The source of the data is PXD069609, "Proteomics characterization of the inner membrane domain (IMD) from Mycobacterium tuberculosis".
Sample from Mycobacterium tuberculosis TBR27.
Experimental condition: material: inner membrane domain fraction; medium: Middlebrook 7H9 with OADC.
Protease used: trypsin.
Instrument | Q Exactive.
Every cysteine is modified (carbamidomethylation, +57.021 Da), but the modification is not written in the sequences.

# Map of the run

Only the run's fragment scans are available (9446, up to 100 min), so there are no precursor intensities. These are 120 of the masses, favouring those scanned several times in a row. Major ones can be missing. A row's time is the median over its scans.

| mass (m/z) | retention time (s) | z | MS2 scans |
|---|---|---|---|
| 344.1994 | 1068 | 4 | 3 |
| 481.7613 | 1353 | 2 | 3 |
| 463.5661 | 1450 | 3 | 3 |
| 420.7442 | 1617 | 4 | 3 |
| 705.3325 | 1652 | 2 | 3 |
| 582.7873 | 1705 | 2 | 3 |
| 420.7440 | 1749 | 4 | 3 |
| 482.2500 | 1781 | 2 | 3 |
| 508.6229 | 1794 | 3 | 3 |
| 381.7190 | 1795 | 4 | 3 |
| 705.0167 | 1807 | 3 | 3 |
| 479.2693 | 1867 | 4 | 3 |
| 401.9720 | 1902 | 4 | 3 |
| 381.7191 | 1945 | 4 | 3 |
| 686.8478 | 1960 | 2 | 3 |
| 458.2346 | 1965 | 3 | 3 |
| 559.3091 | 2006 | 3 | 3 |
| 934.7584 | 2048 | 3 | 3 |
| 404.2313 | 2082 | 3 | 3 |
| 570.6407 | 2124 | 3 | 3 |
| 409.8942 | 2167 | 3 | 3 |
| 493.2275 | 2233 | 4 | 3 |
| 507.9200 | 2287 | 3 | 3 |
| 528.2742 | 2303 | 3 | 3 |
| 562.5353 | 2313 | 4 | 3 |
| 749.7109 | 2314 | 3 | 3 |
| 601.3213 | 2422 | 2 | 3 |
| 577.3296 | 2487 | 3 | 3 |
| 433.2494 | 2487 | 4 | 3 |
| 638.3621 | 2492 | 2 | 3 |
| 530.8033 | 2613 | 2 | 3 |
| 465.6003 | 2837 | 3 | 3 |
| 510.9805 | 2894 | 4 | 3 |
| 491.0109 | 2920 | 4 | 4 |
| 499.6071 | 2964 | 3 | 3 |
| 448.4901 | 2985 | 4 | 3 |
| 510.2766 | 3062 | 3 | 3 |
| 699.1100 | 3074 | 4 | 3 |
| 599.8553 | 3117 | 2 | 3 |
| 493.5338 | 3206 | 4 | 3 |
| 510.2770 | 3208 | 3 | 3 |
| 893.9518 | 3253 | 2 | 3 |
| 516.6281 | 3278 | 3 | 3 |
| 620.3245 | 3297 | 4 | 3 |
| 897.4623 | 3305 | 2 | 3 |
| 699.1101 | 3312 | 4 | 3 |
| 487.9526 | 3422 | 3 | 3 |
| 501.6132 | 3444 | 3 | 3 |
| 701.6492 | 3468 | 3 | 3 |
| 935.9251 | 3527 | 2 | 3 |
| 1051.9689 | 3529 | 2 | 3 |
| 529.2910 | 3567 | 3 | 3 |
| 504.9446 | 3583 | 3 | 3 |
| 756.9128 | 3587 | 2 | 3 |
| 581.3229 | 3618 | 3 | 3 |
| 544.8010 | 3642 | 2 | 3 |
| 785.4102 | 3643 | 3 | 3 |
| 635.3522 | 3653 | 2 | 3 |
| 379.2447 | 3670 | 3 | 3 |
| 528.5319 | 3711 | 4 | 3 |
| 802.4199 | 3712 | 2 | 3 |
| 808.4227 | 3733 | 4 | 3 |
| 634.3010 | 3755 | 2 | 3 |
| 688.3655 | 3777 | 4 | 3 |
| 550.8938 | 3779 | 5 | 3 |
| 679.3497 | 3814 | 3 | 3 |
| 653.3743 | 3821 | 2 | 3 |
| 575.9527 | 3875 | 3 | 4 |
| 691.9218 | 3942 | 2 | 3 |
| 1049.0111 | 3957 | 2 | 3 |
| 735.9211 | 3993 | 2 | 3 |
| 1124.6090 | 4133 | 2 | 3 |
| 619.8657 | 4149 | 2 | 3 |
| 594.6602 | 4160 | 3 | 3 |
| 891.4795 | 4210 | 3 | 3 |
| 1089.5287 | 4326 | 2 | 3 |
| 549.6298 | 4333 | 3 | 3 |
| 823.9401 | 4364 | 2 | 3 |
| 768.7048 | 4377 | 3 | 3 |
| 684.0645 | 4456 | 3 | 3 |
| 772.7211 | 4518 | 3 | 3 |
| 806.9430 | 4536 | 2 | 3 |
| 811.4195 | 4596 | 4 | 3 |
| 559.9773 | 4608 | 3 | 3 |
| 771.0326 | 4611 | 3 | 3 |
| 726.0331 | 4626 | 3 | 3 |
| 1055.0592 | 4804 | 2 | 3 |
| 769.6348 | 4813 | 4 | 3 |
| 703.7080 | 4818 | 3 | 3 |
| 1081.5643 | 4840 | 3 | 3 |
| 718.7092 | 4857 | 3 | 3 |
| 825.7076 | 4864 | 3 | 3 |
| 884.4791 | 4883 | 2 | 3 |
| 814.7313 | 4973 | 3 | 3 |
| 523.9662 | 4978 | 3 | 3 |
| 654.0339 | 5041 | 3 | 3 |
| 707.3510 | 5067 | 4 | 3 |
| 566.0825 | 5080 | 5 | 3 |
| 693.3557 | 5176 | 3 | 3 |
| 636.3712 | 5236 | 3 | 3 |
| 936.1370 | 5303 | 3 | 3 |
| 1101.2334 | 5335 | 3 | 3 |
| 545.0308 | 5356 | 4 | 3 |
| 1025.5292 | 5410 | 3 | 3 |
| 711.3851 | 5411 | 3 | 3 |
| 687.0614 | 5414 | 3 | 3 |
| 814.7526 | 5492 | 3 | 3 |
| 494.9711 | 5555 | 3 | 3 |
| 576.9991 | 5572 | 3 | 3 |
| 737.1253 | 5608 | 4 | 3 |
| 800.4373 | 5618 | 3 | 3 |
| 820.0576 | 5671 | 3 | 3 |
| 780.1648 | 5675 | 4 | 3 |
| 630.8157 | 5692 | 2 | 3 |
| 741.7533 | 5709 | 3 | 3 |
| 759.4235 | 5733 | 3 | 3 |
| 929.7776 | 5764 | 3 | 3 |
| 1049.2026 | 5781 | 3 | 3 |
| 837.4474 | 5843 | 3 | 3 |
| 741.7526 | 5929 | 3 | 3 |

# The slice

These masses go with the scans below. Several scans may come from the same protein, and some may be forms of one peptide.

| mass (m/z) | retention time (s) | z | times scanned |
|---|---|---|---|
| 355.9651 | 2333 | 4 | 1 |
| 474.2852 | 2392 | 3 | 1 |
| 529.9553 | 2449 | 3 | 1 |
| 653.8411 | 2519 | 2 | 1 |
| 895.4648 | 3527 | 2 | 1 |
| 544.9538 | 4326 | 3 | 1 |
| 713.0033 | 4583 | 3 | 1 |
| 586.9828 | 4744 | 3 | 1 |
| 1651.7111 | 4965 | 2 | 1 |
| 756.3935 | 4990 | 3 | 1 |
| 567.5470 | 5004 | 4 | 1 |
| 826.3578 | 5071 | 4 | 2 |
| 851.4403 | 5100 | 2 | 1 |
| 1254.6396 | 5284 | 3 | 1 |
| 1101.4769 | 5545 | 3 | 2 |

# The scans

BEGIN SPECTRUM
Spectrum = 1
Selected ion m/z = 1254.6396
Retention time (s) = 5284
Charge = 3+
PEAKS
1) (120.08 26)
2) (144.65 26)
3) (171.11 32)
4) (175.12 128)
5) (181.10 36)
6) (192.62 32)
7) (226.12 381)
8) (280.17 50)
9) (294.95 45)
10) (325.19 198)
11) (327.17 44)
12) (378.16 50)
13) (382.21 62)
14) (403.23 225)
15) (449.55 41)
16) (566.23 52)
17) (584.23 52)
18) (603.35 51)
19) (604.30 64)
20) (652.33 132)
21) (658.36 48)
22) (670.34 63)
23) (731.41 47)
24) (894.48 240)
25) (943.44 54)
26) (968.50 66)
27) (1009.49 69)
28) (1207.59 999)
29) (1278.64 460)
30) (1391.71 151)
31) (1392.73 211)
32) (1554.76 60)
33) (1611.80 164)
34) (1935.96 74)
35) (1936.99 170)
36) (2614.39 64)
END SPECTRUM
Annotation: 175.12 (y1), 403.23 (y3), 603.35 (y5), 731.41 (y6), 894.48 (y7), 1009.49 (y8), 1207.59 (y10), 604.30 (y10++), 1278.64 (y11), 1391.71 (y12), 1554.76 (y13), 1611.80 (y14), 1935.96 (y17), 968.50 (y17++), 943.44 (b8), 171.11 (internal VA), 226.12 (internal PQ), 325.19 (internal PQV), 327.17 (internal TPQ), 378.16 (internal YDV), 382.21 (internal PQVG), 658.36 (internal PQVGYL), 120.08 (F immonium), 1392.73 (y12 iso1), 1936.99 (y17 iso1)
Best hit: FFGTYDVLLTPTVAEATPQVGYLAPTDYQTVLDR
Est. probability: 90%
Also possible: none
Protein: Putative amidase AmiC (amiC, P9WQ95)

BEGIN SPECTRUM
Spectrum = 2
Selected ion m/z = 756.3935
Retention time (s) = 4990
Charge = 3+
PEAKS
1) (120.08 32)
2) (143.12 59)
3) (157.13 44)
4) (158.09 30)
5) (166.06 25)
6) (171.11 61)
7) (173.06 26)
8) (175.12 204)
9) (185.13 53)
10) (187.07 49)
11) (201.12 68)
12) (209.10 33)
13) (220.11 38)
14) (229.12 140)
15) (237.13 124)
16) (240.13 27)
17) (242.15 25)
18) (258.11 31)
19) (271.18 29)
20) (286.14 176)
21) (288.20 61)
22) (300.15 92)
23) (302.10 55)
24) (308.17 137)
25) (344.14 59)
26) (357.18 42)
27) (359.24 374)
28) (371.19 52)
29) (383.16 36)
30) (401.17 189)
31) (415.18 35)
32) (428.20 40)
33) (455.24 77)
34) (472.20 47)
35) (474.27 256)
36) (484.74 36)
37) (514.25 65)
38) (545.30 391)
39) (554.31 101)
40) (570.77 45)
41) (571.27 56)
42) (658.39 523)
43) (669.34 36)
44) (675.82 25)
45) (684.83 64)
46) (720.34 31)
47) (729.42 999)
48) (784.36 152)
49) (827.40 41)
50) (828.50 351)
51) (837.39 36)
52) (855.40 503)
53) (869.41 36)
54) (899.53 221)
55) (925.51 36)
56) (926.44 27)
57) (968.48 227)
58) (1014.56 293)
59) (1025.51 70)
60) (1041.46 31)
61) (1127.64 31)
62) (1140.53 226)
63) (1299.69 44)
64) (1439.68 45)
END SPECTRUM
Annotation: 175.12 (y1), 288.20 (y2), 359.24 (y3), 474.27 (y4), 545.30 (y5), 658.39 (y6), 729.42 (y7), 828.50 (y8), 899.53 (y9), 1014.56 (y10), 1127.64 (y11), 1299.69 (y13), 237.13 (b2), 308.17 (b3), 455.24 (b4), 554.31 (b5), 669.34 (b6), 784.36 (b7), 855.40 (b8), 428.20 (b8++), 968.48 (b9), 484.74 (b9++), 1025.51 (b10), 1140.53 (b11), 570.77 (b11++), 684.83 (b13++), 1439.68 (b14), 720.34 (b14++), 158.09 (y1-NH3), 271.18 (y2-NH3), 837.39 (b8-H2O), 675.82 (b13-H2O++), 827.40 (a8), 143.12 (internal LG-CO), 157.13 (internal AL-CO), 171.11 (internal LG), 173.06 (internal GD), 185.13 (internal AL), 187.07 (internal DA), 201.12 (internal DL-CO), 209.10 (internal HA), 229.12 (internal DL), 242.15 (internal ALG), 258.11 (internal ADA), 286.14 (internal LGD), 300.15 (internal DAL), 302.10 (internal DDA), 344.14 (internal DLD), 357.18 (internal DALG), 371.19 (internal ALAD), 401.17 (internal VDDA), 415.18 (internal DDAL), 120.08 (F immonium), 571.27 (b11++ iso1)
Best hit: VHAFVDDALGDLDAVALADAIR
Est. probability: 99%
Also possible: none
Protein: Putative amidase AmiC (amiC, P9WQ95)

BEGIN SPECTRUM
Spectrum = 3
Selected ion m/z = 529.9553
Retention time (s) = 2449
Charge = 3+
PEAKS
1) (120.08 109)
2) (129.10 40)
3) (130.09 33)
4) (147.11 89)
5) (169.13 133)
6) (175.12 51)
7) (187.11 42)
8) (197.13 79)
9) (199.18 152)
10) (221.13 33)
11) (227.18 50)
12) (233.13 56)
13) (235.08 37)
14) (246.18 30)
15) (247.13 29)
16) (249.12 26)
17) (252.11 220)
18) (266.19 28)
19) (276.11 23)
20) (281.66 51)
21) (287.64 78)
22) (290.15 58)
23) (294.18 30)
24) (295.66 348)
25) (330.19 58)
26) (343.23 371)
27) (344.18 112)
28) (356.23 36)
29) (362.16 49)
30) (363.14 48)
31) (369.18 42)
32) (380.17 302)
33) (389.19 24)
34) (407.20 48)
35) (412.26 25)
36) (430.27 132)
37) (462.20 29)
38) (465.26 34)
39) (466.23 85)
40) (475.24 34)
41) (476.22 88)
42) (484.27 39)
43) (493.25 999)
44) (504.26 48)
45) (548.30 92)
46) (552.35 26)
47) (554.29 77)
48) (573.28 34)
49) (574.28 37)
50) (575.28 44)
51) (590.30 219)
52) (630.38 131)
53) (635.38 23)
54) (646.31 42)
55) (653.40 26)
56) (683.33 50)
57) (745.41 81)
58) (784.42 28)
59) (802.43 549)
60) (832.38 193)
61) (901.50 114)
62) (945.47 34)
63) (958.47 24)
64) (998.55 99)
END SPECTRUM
Annotation: 147.11 (y1), 246.18 (y2), 343.23 (y3), 430.27 (y4), 630.38 (y6), 745.41 (y7), 802.43 (y8), 901.50 (y9), 998.55 (y10), 548.30 (y11++), 252.11 (b2), 380.17 (b3), 493.25 (b4), 247.13 (b4++), 590.30 (b5), 295.66 (b5++), 344.18 (b6++), 958.47 (b9), 129.10 (y1-H2O), 130.09 (y1-NH3), 412.26 (y4-H2O), 784.42 (y8-H2O), 235.08 (b2-NH3), 362.16 (b3-H2O), 363.14 (b3-NH3), 475.24 (b4-H2O), 476.22 (b4-NH3), 573.28 (b5-NH3), 465.26 (a4), 169.13 (internal PV-CO), 197.13 (internal PV), 294.18 (internal PPV), 369.18 (internal PVGD), 466.23 (internal PPVGD)
Best hit: NHQLPPVGDVTSPVK
Est. probability: 99%
Also possible: none
Protein: Putative amidase AmiC (amiC, P9WQ95)

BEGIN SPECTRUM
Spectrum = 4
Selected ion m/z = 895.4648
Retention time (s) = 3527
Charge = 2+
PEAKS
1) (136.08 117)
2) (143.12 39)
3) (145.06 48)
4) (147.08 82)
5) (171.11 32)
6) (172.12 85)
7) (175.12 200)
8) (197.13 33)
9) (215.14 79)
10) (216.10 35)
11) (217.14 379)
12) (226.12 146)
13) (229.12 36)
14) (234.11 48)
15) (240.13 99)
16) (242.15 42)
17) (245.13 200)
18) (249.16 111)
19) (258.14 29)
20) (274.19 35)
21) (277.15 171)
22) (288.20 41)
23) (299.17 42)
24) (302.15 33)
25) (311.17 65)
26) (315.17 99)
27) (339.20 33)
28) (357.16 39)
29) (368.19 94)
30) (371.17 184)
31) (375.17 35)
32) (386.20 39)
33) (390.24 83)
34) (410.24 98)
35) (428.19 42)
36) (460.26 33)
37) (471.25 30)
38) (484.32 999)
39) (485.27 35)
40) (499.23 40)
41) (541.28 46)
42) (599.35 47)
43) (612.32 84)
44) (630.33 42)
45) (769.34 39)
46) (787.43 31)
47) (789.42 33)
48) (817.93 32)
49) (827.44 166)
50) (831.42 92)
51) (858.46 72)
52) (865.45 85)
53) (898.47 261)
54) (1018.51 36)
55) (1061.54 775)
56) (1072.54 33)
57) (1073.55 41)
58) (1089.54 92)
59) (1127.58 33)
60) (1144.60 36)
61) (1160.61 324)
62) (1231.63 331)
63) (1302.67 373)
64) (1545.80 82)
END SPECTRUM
Annotation: 175.12 (y1), 288.20 (y2), 484.32 (y4), 599.35 (y5), 827.44 (y7), 898.47 (y8), 1061.54 (y9), 1160.61 (y10), 1231.63 (y11), 1302.67 (y12), 1545.80 (y15), 245.13 (b2), 302.15 (b3), 630.33 (b7), 371.17 (b4-H2O), 541.28 (b6-H2O), 612.32 (b7-H2O), 217.14 (a2), 143.12 (internal IG-CO), 145.06 (internal GS), 171.11 (internal IG), 197.13 (internal PV), 240.13 (internal IGS-H2O), 242.15 (internal VAA), 258.14 (internal IGS), 315.17 (internal GSVA), 136.08 (Y immonium)
Best hit: MIGSVAAVYANNDPVLR
Est. probability: 99%
Also possible: none
Protein: TetR family transcriptional regulator (CAB90_03429, A0A2I7WBW9)

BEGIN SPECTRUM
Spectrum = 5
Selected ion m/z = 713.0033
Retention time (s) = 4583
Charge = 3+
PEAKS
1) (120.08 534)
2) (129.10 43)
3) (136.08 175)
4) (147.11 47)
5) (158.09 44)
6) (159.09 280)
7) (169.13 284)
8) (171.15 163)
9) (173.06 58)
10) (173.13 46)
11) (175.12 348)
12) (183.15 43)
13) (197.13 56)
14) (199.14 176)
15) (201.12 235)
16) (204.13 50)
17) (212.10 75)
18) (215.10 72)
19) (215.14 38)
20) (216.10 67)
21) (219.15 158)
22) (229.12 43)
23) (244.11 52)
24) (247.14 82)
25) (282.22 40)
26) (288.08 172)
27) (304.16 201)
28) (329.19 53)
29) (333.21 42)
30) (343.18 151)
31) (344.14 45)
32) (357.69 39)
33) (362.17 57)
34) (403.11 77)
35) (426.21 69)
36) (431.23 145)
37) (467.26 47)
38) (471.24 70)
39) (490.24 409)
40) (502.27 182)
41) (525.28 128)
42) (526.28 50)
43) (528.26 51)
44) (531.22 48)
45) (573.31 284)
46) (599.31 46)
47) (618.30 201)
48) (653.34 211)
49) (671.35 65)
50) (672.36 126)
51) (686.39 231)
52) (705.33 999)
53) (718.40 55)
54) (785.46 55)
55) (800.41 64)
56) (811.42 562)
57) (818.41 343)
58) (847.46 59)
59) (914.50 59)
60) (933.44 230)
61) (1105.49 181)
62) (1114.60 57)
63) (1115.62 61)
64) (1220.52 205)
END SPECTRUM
Annotation: 175.12 (y1), 304.16 (y2), 490.24 (y3), 618.30 (y4), 705.33 (y5), 933.44 (y7), 1105.49 (y9), 1220.52 (y10), 244.11 (b2), 343.18 (b3), 471.24 (b4), 671.35 (b6), 818.41 (b7), 158.09 (y1-NH3), 653.34 (b6-H2O), 800.41 (b7-H2O), 173.06 (internal DG), 173.13 (internal TV-CO), 201.12 (internal TV), 215.10 (internal VD), 216.10 (internal SQ), 219.15 (internal VF-CO), 229.12 (internal DL), 247.14 (internal VF), 288.08 (internal DGD), 344.14 (internal DDL), 362.17 (internal FVD), 403.11 (internal DGDD), 531.22 (internal SQWE), 120.08 (F immonium), 159.09 (W immonium)
Best hit: WGVQTVFVDGDDLSQWER
Est. probability: 99%
Also possible: none
Protein: O-succinylhomoserine sulfhydrylase (metZ, P9WGB5)

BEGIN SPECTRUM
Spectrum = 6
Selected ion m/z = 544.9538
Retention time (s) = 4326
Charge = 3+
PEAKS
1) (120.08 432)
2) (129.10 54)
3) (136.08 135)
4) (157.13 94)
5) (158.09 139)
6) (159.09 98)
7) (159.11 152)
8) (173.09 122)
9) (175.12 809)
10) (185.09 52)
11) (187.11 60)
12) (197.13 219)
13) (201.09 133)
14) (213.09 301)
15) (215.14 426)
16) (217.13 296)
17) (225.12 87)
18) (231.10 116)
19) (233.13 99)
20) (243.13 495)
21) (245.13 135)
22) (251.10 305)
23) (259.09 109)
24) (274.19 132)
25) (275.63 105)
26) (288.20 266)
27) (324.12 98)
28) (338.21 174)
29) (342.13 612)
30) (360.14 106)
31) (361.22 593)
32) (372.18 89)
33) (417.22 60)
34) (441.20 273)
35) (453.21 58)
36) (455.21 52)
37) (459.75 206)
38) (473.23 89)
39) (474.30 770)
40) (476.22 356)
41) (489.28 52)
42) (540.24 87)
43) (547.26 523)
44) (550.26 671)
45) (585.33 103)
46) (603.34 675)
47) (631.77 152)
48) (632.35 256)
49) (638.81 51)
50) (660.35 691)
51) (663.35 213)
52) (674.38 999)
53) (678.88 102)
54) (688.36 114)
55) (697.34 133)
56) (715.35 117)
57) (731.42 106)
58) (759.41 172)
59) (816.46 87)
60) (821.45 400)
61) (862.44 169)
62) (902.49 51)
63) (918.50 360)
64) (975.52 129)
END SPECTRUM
Annotation: 175.12 (y1), 274.19 (y2), 361.22 (y3), 474.30 (y4), 603.34 (y5), 674.38 (y6), 821.45 (y7), 918.50 (y8), 459.75 (y8++), 243.13 (b2), 715.35 (b6), 158.09 (y1-NH3), 585.33 (y5-H2O), 225.12 (b2-H2O), 338.21 (b3-H2O), 697.34 (b6-H2O), 215.14 (a2), 159.11 (internal SV-CO), 173.09 (internal AE-CO), 187.11 (internal SV), 201.09 (internal AE), 213.09 (internal ET-H2O), 217.13 (internal PF-CO), 231.10 (internal ET), 245.13 (internal PF), 259.09 (internal EE), 342.13 (internal EET-H2O), 360.14 (internal EET), 372.18 (internal LEE), 417.22 (internal TPFA), 473.23 (internal LEET), 120.08 (F immonium)
Best hit: ELLEETPFAELSVR
Est. probability: 99%
Also possible: none
Protein: TetR family transcriptional regulator (CAB90_03429, A0A2I7WBW9)

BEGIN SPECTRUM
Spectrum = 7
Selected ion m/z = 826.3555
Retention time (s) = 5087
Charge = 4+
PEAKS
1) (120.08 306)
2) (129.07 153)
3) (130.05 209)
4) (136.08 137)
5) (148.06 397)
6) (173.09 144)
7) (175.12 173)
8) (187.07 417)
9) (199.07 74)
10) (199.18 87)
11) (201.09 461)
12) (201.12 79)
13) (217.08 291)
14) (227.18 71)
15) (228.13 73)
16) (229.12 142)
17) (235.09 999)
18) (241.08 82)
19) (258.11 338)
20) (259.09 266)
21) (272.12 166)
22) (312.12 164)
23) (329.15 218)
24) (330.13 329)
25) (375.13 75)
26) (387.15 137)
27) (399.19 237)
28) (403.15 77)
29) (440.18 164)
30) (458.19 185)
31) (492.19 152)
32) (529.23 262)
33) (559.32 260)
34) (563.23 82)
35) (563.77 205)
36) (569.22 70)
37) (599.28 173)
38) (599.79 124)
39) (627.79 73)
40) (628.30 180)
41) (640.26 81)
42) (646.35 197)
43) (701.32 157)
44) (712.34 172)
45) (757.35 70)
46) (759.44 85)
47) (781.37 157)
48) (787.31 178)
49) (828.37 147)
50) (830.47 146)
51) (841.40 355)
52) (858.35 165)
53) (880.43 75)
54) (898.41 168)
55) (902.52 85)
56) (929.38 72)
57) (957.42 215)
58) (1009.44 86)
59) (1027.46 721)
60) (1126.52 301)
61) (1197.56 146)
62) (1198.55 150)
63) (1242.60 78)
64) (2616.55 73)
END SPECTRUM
Annotation: 148.06 (y1), 235.09 (y2), 492.19 (y5), 563.23 (y6), 712.34 (b7), 841.40 (b8), 898.41 (b9), 1027.46 (b10), 1126.52 (b11), 1197.56 (b12), 130.05 (y1-H2O), 217.08 (y2-H2O), 403.15 (y4-H2O), 1009.44 (b10-H2O), 228.13 (internal VAG), 258.11 (internal GAE), 272.12 (internal EAA), 312.12 (internal AEE-H2O), 329.15 (internal AGAE), 330.13 (internal AEE), 387.15 (internal GAEE), 399.19 (internal PTAE), 1198.55 (b12 iso1)
Best hit: APTAEELEGEVAGAEEAEEAAVEAGEAEAAGESE
Est. probability: 90%
Also possible: none
Protein: Large ribosomal subunit protein bL25 (rplY, P9WHB5)

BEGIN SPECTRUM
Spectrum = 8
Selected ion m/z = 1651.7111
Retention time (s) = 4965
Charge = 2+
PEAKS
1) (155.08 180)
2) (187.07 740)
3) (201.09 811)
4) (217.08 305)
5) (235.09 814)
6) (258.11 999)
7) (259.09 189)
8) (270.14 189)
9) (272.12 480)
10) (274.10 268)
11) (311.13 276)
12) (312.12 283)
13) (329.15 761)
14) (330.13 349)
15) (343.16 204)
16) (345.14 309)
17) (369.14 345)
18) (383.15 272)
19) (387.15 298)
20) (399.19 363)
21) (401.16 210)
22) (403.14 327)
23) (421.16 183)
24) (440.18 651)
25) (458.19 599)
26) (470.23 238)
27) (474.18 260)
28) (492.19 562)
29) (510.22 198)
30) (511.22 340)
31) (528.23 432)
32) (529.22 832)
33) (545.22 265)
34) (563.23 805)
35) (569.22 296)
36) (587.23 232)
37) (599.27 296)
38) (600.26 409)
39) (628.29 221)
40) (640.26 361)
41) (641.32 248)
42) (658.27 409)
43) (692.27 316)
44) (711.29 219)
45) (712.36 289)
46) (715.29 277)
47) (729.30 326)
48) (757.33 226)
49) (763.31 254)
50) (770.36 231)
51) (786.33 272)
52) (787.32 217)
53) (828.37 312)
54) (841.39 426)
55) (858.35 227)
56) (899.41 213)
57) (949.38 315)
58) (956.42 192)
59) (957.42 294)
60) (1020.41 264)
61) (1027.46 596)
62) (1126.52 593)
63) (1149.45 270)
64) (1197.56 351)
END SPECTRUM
The same neutral mass as scan 7, in a different charge state, but 2 min earlier. Recurring here: that scan's b7, b8, b10, b11, b12, y2, y5 and y6.
Annotation: 235.09 (y2), 421.16 (y4), 492.19 (y5), 563.23 (y6), 692.27 (y7), 763.31 (y8), 949.38 (y10), 1020.41 (y11), 1149.45 (y12), 270.14 (b3), 470.23 (b5), 599.27 (b6), 712.36 (b7), 841.39 (b8), 1027.46 (b10), 1126.52 (b11), 1197.56 (b12), 217.08 (y2-H2O), 403.14 (y4-H2O), 474.18 (y5-H2O), 545.22 (y6-H2O), 258.11 (internal GAE), 272.12 (internal EAA), 274.10 (internal GES), 312.12 (internal AEE-H2O), 329.15 (internal AGAE), 330.13 (internal AEE), 343.16 (internal AEAA), 345.14 (internal AGES), 387.15 (internal GAEE), 399.19 (internal PTAE), 401.16 (internal AEEA), 528.23 (internal PTAEE), 641.32 (internal PTAEEL)
Best hit: APTAEELEGEVAGAEEAEEAAVEAGEAEAAGESE
Est. probability: 99%
Also possible: none
Protein: Large ribosomal subunit protein bL25 (rplY, P9WHB5)

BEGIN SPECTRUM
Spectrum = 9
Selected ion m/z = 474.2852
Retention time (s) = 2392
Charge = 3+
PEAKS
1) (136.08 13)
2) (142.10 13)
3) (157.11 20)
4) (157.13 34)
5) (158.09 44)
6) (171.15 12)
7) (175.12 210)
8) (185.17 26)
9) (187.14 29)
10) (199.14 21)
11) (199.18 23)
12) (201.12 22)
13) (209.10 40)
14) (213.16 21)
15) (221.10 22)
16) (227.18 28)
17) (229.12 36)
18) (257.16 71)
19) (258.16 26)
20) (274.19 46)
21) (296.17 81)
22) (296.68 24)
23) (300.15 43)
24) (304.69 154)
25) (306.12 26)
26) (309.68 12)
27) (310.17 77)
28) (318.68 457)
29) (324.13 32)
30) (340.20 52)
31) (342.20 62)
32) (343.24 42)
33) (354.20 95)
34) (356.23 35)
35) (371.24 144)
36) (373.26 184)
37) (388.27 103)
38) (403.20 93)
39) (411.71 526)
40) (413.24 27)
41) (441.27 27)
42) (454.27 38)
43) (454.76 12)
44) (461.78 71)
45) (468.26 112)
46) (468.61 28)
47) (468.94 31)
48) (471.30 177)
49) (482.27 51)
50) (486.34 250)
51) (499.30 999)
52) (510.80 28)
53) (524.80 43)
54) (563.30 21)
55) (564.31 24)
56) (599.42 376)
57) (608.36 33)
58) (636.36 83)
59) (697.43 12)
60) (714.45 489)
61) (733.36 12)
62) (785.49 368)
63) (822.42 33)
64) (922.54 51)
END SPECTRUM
Annotation: 175.12 (y1), 274.19 (y2), 373.26 (y3), 486.34 (y4), 599.42 (y5), 714.45 (y6), 785.49 (y7), 922.54 (y8), 461.78 (y8++), 258.16 (b2), 371.24 (b3), 499.30 (b4), 636.36 (b5), 318.68 (b5++), 354.20 (b6++), 822.42 (b7), 411.71 (b7++), 468.26 (b8++), 524.80 (b9++), 157.11 (y1-H2O), 158.09 (y1-NH3), 257.16 (y2-NH3), 356.23 (y3-NH3), 697.43 (y6-NH3), 482.27 (b4-NH3), 309.68 (b5-H2O++), 310.17 (b5-NH3++), 403.20 (b7-NH3++), 343.24 (a3), 471.30 (a4), 608.36 (a5), 468.61 (prec-NH3+++), 171.15 (internal VV-CO), 185.17 (internal LV-CO), 199.14 (internal VV), 199.18 (internal LL-CO), 201.12 (internal DL-CO), 209.10 (internal HA), 213.16 (internal LV), 227.18 (internal LL), 229.12 (internal DL), 300.15 (internal ADL), 324.13 (internal HAD), 342.20 (internal DLL), 413.24 (internal ADLL), 441.27 (internal DLLV), 468.94 (prec-NH3+++ iso1)
Best hit: RTIQHADLLVVR
Est. probability: 99%
Also possible: none
Protein: Large ribosomal subunit protein bL25 (rplY, P9WHB5)

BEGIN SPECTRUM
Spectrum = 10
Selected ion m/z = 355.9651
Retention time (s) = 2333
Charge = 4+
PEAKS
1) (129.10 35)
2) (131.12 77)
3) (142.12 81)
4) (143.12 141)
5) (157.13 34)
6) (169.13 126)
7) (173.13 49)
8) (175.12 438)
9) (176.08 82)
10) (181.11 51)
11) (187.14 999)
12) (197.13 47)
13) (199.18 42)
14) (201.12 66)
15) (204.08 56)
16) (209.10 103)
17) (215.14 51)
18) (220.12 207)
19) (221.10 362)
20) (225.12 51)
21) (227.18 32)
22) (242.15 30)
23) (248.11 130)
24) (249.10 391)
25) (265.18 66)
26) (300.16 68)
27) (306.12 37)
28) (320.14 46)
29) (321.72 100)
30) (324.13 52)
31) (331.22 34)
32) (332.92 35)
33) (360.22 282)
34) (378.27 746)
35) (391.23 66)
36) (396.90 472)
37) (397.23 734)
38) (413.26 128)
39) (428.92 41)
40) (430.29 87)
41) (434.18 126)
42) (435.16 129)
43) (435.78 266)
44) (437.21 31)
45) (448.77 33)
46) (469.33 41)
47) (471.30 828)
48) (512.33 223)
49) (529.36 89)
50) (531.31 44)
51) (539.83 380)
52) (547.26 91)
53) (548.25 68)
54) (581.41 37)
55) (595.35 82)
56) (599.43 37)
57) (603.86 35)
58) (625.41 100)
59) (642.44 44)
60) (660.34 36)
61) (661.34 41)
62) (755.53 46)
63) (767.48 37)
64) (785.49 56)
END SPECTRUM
Annotation: 175.12 (y1), 331.22 (y2), 430.29 (y3), 529.36 (y4), 265.18 (y4++), 642.44 (y5), 321.72 (y5++), 755.53 (y6), 378.27 (y6++), 435.78 (y7++), 471.30 (y8++), 539.83 (y9++), 360.22 (y9+++), 603.86 (y10++), 215.14 (b2), 413.26 (y3-NH3), 512.33 (y4-NH3), 625.41 (y5-NH3), 531.31 (y9-NH3++), 595.35 (y10-NH3++), 197.13 (b2-H2O), 187.14 (a2), 181.11 (internal HA-CO), 199.18 (internal LL-CO), 209.10 (internal HA), 227.18 (internal LL), 242.15 (internal IQ), 300.16 (internal ADL), 324.13 (internal HAD), 437.21 (internal HADL)
Best hit: TIQHADLLVVRR
Est. probability: 99%
Also possible: none
Protein: Large ribosomal subunit protein bL25 (rplY, P9WHB5)

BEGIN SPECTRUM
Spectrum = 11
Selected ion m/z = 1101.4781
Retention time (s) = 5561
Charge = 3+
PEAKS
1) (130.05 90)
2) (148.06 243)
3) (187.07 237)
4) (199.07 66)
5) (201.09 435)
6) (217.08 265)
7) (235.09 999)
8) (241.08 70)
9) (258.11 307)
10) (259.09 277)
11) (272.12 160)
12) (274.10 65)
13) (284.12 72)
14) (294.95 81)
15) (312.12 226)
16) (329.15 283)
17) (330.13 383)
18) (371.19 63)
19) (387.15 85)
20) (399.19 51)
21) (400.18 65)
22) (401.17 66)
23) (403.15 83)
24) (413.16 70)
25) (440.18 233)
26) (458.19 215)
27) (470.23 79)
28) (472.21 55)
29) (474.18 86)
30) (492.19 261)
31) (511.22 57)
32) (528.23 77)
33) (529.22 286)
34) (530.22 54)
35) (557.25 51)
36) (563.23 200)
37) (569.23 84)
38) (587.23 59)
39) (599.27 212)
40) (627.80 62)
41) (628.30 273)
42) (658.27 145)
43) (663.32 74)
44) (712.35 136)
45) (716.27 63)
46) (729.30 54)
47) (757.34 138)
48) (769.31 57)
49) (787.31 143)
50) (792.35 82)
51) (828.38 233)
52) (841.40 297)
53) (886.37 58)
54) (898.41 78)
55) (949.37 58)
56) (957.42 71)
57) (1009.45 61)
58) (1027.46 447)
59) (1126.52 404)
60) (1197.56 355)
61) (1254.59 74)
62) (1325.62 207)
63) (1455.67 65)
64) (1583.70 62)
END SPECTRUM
Same neutral mass as scan 8, in a different charge state, but 10 min later. Recurring here: that scan's b8, b10, b11, b12, y2, y5, y6 and y10.
Annotation: 148.06 (y1), 235.09 (y2), 492.19 (y5), 563.23 (y6), 949.37 (y10), 470.23 (b5), 599.27 (b6), 712.35 (b7), 841.40 (b8), 898.41 (b9), 1027.46 (b10), 1126.52 (b11), 1197.56 (b12), 1254.59 (b13), 1325.62 (b14), 1583.70 (b16), 130.05 (y1-H2O), 217.08 (y2-H2O), 403.15 (y4-H2O), 474.18 (y5-H2O), 1009.45 (b10-H2O), 187.07 (internal EG), 201.09 (internal AE), 241.08 (internal EE-H2O), 258.11 (internal GAE), 259.09 (internal EE), 272.12 (internal EAA), 274.10 (internal GES), 312.12 (internal AEE-H2O), 329.15 (internal AGAE), 330.13 (internal AEE), 371.19 (internal EAAV), 387.15 (internal GAEE), 399.19 (internal PTAE), 401.17 (internal AEEA), 528.23 (internal PTAEE)
Best hit: APTAEELEGEVAGAEEAEEAAVEAGEAEAAGESE
Est. probability: 90%
Also possible: none
Protein: Large ribosomal subunit protein bL25 (rplY, P9WHB5)

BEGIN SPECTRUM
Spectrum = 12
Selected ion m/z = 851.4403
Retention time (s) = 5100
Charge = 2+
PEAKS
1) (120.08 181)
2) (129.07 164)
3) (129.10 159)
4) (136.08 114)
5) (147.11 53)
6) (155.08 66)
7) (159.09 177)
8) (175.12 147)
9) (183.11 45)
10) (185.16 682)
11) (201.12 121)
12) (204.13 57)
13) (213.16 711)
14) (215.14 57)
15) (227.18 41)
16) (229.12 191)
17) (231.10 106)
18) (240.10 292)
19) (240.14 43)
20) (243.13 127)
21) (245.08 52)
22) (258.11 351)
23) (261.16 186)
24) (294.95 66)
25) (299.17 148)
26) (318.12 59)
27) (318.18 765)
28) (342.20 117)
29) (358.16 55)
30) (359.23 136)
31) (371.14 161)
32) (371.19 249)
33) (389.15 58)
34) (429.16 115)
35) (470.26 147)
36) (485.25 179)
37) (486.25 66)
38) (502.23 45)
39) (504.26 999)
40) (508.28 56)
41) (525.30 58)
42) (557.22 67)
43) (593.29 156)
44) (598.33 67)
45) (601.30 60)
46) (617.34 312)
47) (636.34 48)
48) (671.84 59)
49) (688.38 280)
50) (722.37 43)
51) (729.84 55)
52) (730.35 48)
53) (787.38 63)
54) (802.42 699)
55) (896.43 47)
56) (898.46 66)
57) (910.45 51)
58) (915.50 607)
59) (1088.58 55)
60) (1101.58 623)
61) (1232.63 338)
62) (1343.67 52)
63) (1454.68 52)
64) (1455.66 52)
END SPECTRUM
Annotation: 147.11 (y1), 204.13 (y2), 261.16 (y3), 318.18 (y4), 504.26 (y5), 617.34 (y6), 802.42 (y8), 915.50 (y9), 1101.58 (y10), 1232.63 (y11), 213.16 (b2), 342.20 (b3), 470.26 (b4), 601.30 (b5), 787.38 (b6), 129.10 (y1-H2O), 185.16 (a2), 215.14 (internal LE-CO), 240.10 (internal EQ-H2O), 243.13 (internal LE), 258.11 (internal EQ), 299.17 (internal LNA), 318.12 (internal MW), 371.14 (internal EQM-H2O), 371.19 (internal LEQ), 389.15 (internal EQM), 485.25 (internal WLNA), 502.23 (internal LEQM), 159.09 (W immonium), 486.25 (internal WLNA iso1)
Best hit: VLEQMWLNALWGGGK
Est. probability: 99%
Also possible: none
Protein: TetR family transcriptional regulator (CAB90_03429, A0A2I7WBW9)

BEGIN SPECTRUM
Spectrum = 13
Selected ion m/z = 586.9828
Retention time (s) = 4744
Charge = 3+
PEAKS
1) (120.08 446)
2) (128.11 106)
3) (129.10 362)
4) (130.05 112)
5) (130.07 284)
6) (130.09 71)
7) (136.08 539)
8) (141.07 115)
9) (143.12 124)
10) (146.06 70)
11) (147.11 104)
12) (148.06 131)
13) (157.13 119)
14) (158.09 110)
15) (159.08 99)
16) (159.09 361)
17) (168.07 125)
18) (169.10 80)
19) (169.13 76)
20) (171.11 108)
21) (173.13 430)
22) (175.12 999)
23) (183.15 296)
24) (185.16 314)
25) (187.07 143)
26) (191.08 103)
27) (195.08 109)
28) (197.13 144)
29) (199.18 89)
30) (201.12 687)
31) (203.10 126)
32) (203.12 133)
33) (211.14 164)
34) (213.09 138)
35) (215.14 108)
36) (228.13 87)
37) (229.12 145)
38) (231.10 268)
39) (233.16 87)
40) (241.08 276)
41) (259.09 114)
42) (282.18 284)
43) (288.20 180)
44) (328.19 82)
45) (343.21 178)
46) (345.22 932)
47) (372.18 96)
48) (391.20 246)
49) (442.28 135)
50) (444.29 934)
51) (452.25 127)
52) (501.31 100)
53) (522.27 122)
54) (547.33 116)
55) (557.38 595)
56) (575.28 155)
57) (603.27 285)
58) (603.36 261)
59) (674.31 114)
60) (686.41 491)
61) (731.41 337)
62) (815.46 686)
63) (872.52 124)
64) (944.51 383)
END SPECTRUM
Annotation: 175.12 (y1), 288.20 (y2), 345.22 (y3), 444.29 (y4), 557.38 (y5), 686.41 (y6), 158.09 (y1-NH3), 328.19 (y3-NH3), 191.08 (a2), 282.18 (internal PLA)
Best hit: MSTPLALTEEELVGLR
Est. probability: 99%
Also possible: none
Protein: Pantothenate kinase (coaA, P9WPA7)

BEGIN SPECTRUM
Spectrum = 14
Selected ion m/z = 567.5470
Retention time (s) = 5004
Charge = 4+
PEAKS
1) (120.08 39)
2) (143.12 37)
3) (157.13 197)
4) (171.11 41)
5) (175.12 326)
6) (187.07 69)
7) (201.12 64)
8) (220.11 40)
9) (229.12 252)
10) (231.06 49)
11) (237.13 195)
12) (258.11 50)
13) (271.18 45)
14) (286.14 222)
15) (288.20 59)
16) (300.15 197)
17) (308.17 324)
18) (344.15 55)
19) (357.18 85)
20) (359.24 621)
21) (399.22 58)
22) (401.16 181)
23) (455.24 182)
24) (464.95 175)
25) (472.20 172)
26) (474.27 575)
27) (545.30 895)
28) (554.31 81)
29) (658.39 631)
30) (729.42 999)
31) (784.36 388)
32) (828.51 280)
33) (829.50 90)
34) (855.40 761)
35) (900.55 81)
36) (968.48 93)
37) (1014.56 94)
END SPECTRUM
The same neutral mass as scan 2, in a different charge state and at about the same time. Recurring here: scan 2's y1, y2, y3, y4, y5, y6, y7 and y10.
Annotation: 175.12 (y1), 288.20 (y2), 359.24 (y3), 474.27 (y4), 545.30 (y5), 658.39 (y6), 729.42 (y7), 1014.56 (y10), 237.13 (b2), 308.17 (b3), 455.24 (b4), 554.31 (b5), 784.36 (b7), 855.40 (b8), 968.48 (b9), 271.18 (y2-NH3), 143.12 (internal LG-CO), 171.11 (internal LG), 187.07 (internal DA), 201.12 (internal DL-CO), 229.12 (internal DL), 231.06 (internal DD), 258.11 (internal ADA), 286.14 (internal LGD), 300.15 (internal DAL), 344.15 (internal DLD), 357.18 (internal DALG), 399.22 (internal LGDL), 401.16 (internal VDDA), 120.08 (F immonium)
Best hit: VHAFVDDALGDLDAVALADAIR
Est. probability: 99%
Also possible: none
Protein: Putative amidase AmiC (amiC, P9WQ95)

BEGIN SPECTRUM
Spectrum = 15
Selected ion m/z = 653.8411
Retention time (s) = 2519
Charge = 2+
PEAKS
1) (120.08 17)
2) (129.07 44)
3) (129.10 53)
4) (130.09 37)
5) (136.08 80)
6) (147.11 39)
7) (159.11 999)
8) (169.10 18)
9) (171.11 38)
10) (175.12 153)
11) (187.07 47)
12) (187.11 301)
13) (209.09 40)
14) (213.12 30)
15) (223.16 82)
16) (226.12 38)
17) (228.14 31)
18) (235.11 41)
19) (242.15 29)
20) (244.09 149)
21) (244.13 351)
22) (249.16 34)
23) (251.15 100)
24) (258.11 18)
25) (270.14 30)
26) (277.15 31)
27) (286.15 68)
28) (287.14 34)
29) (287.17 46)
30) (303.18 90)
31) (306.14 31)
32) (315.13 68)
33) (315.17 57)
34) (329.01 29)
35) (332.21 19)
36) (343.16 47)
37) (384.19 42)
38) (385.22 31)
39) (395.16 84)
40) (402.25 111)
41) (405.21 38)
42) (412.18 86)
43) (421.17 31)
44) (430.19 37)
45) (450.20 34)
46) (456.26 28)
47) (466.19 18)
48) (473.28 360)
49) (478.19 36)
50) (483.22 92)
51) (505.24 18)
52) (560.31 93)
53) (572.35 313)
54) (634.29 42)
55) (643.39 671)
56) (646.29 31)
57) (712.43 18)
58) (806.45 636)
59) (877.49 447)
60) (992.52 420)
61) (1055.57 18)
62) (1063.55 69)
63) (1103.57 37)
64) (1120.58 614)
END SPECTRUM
Annotation: 175.12 (y1), 303.18 (y2), 402.25 (y3), 473.28 (y4), 572.35 (y5), 643.39 (y6), 806.45 (y7), 877.49 (y8), 992.52 (y9), 1063.55 (y10), 1120.58 (y11), 187.11 (b2), 244.13 (b3), 315.17 (b4), 430.19 (b5), 286.15 (y2-NH3), 385.22 (y3-NH3), 456.26 (y4-NH3), 169.10 (b2-H2O), 226.12 (b3-H2O), 412.18 (b5-H2O), 483.22 (b6-H2O), 646.29 (b7-H2O), 159.11 (a2), 287.17 (a4), 129.07 (internal GA), 171.11 (internal AV), 187.07 (internal AD), 228.14 (internal VQ), 235.11 (internal AY), 242.15 (internal AVA), 244.09 (internal GAD), 258.11 (internal ADA), 306.14 (internal AYA), 315.13 (internal GADA), 343.16 (internal VGAD), 405.21 (internal AYAV), 421.17 (internal ADAY), 136.08 (Y immonium)
Best hit: SVGADAYAVAVQR
Est. probability: 99%
Also possible: none
Protein: Acyltransferase (plsC_4, A0A045IMU6)

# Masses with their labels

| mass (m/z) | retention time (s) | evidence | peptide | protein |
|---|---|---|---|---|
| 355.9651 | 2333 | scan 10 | TIQHADLLVVRR | rplY |
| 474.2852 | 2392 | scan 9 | RTIQHADLLVVR | rplY |
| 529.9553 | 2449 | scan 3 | NHQLPPVGDVTSPVK | amiC |
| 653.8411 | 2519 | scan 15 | SVGADAYAVAVQR | Acyltransferase (A0A045IMU6) |
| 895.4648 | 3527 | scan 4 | MIGSVAAVYANNDPVLR | TetR family transcriptional regulator (A0A2I7WBW9) |
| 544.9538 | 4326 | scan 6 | ELLEETPFAELSVR | TetR family transcriptional regulator (A0A2I7WBW9) |
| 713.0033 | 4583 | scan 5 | WGVQTVFVDGDDLSQWER | metZ |
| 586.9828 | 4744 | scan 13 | MSTPLALTEEELVGLR | coaA |
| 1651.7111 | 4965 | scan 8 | APTAEELEGEVAGAEEAEEAAVEAGEAEAAGESE | rplY |
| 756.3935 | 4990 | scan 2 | VHAFVDDALGDLDAVALADAIR | amiC |
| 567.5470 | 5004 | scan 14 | VHAFVDDALGDLDAVALADAIR | amiC |
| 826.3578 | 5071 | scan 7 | APTAEELEGEVAGAEEAEEAAVEAGEAEAAGESE | rplY |
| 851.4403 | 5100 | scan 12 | VLEQMWLNALWGGGK | TetR family transcriptional regulator (A0A2I7WBW9) |
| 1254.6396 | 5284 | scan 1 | FFGTYDVLLTPTVAEATPQVGYLAPTDYQTVLDR | amiC |
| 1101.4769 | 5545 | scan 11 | APTAEELEGEVAGAEEAEEAAVEAGEAEAAGESE | rplY |

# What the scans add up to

- Scans 1, 2, 3 and 14: 3 peptides of Putative amidase AmiC (amiC, P9WQ95). These scans cover residues 4-25, 240-254 and 371-404 of its 473 residues.
- Scans 4, 6 and 12: 3 peptides of TetR family transcriptional regulator (CAB90_03429, A0A2I7WBW9). These scans cover residues 42-55, 113-129 and 210-224 of its 226 residues.
- Scans 7, 8, 9, 10 and 11: 3 peptides of Large ribosomal subunit protein bL25 (rplY, P9WHB5). These scans cover residues 88-100 and 182-215 of its 215 residues.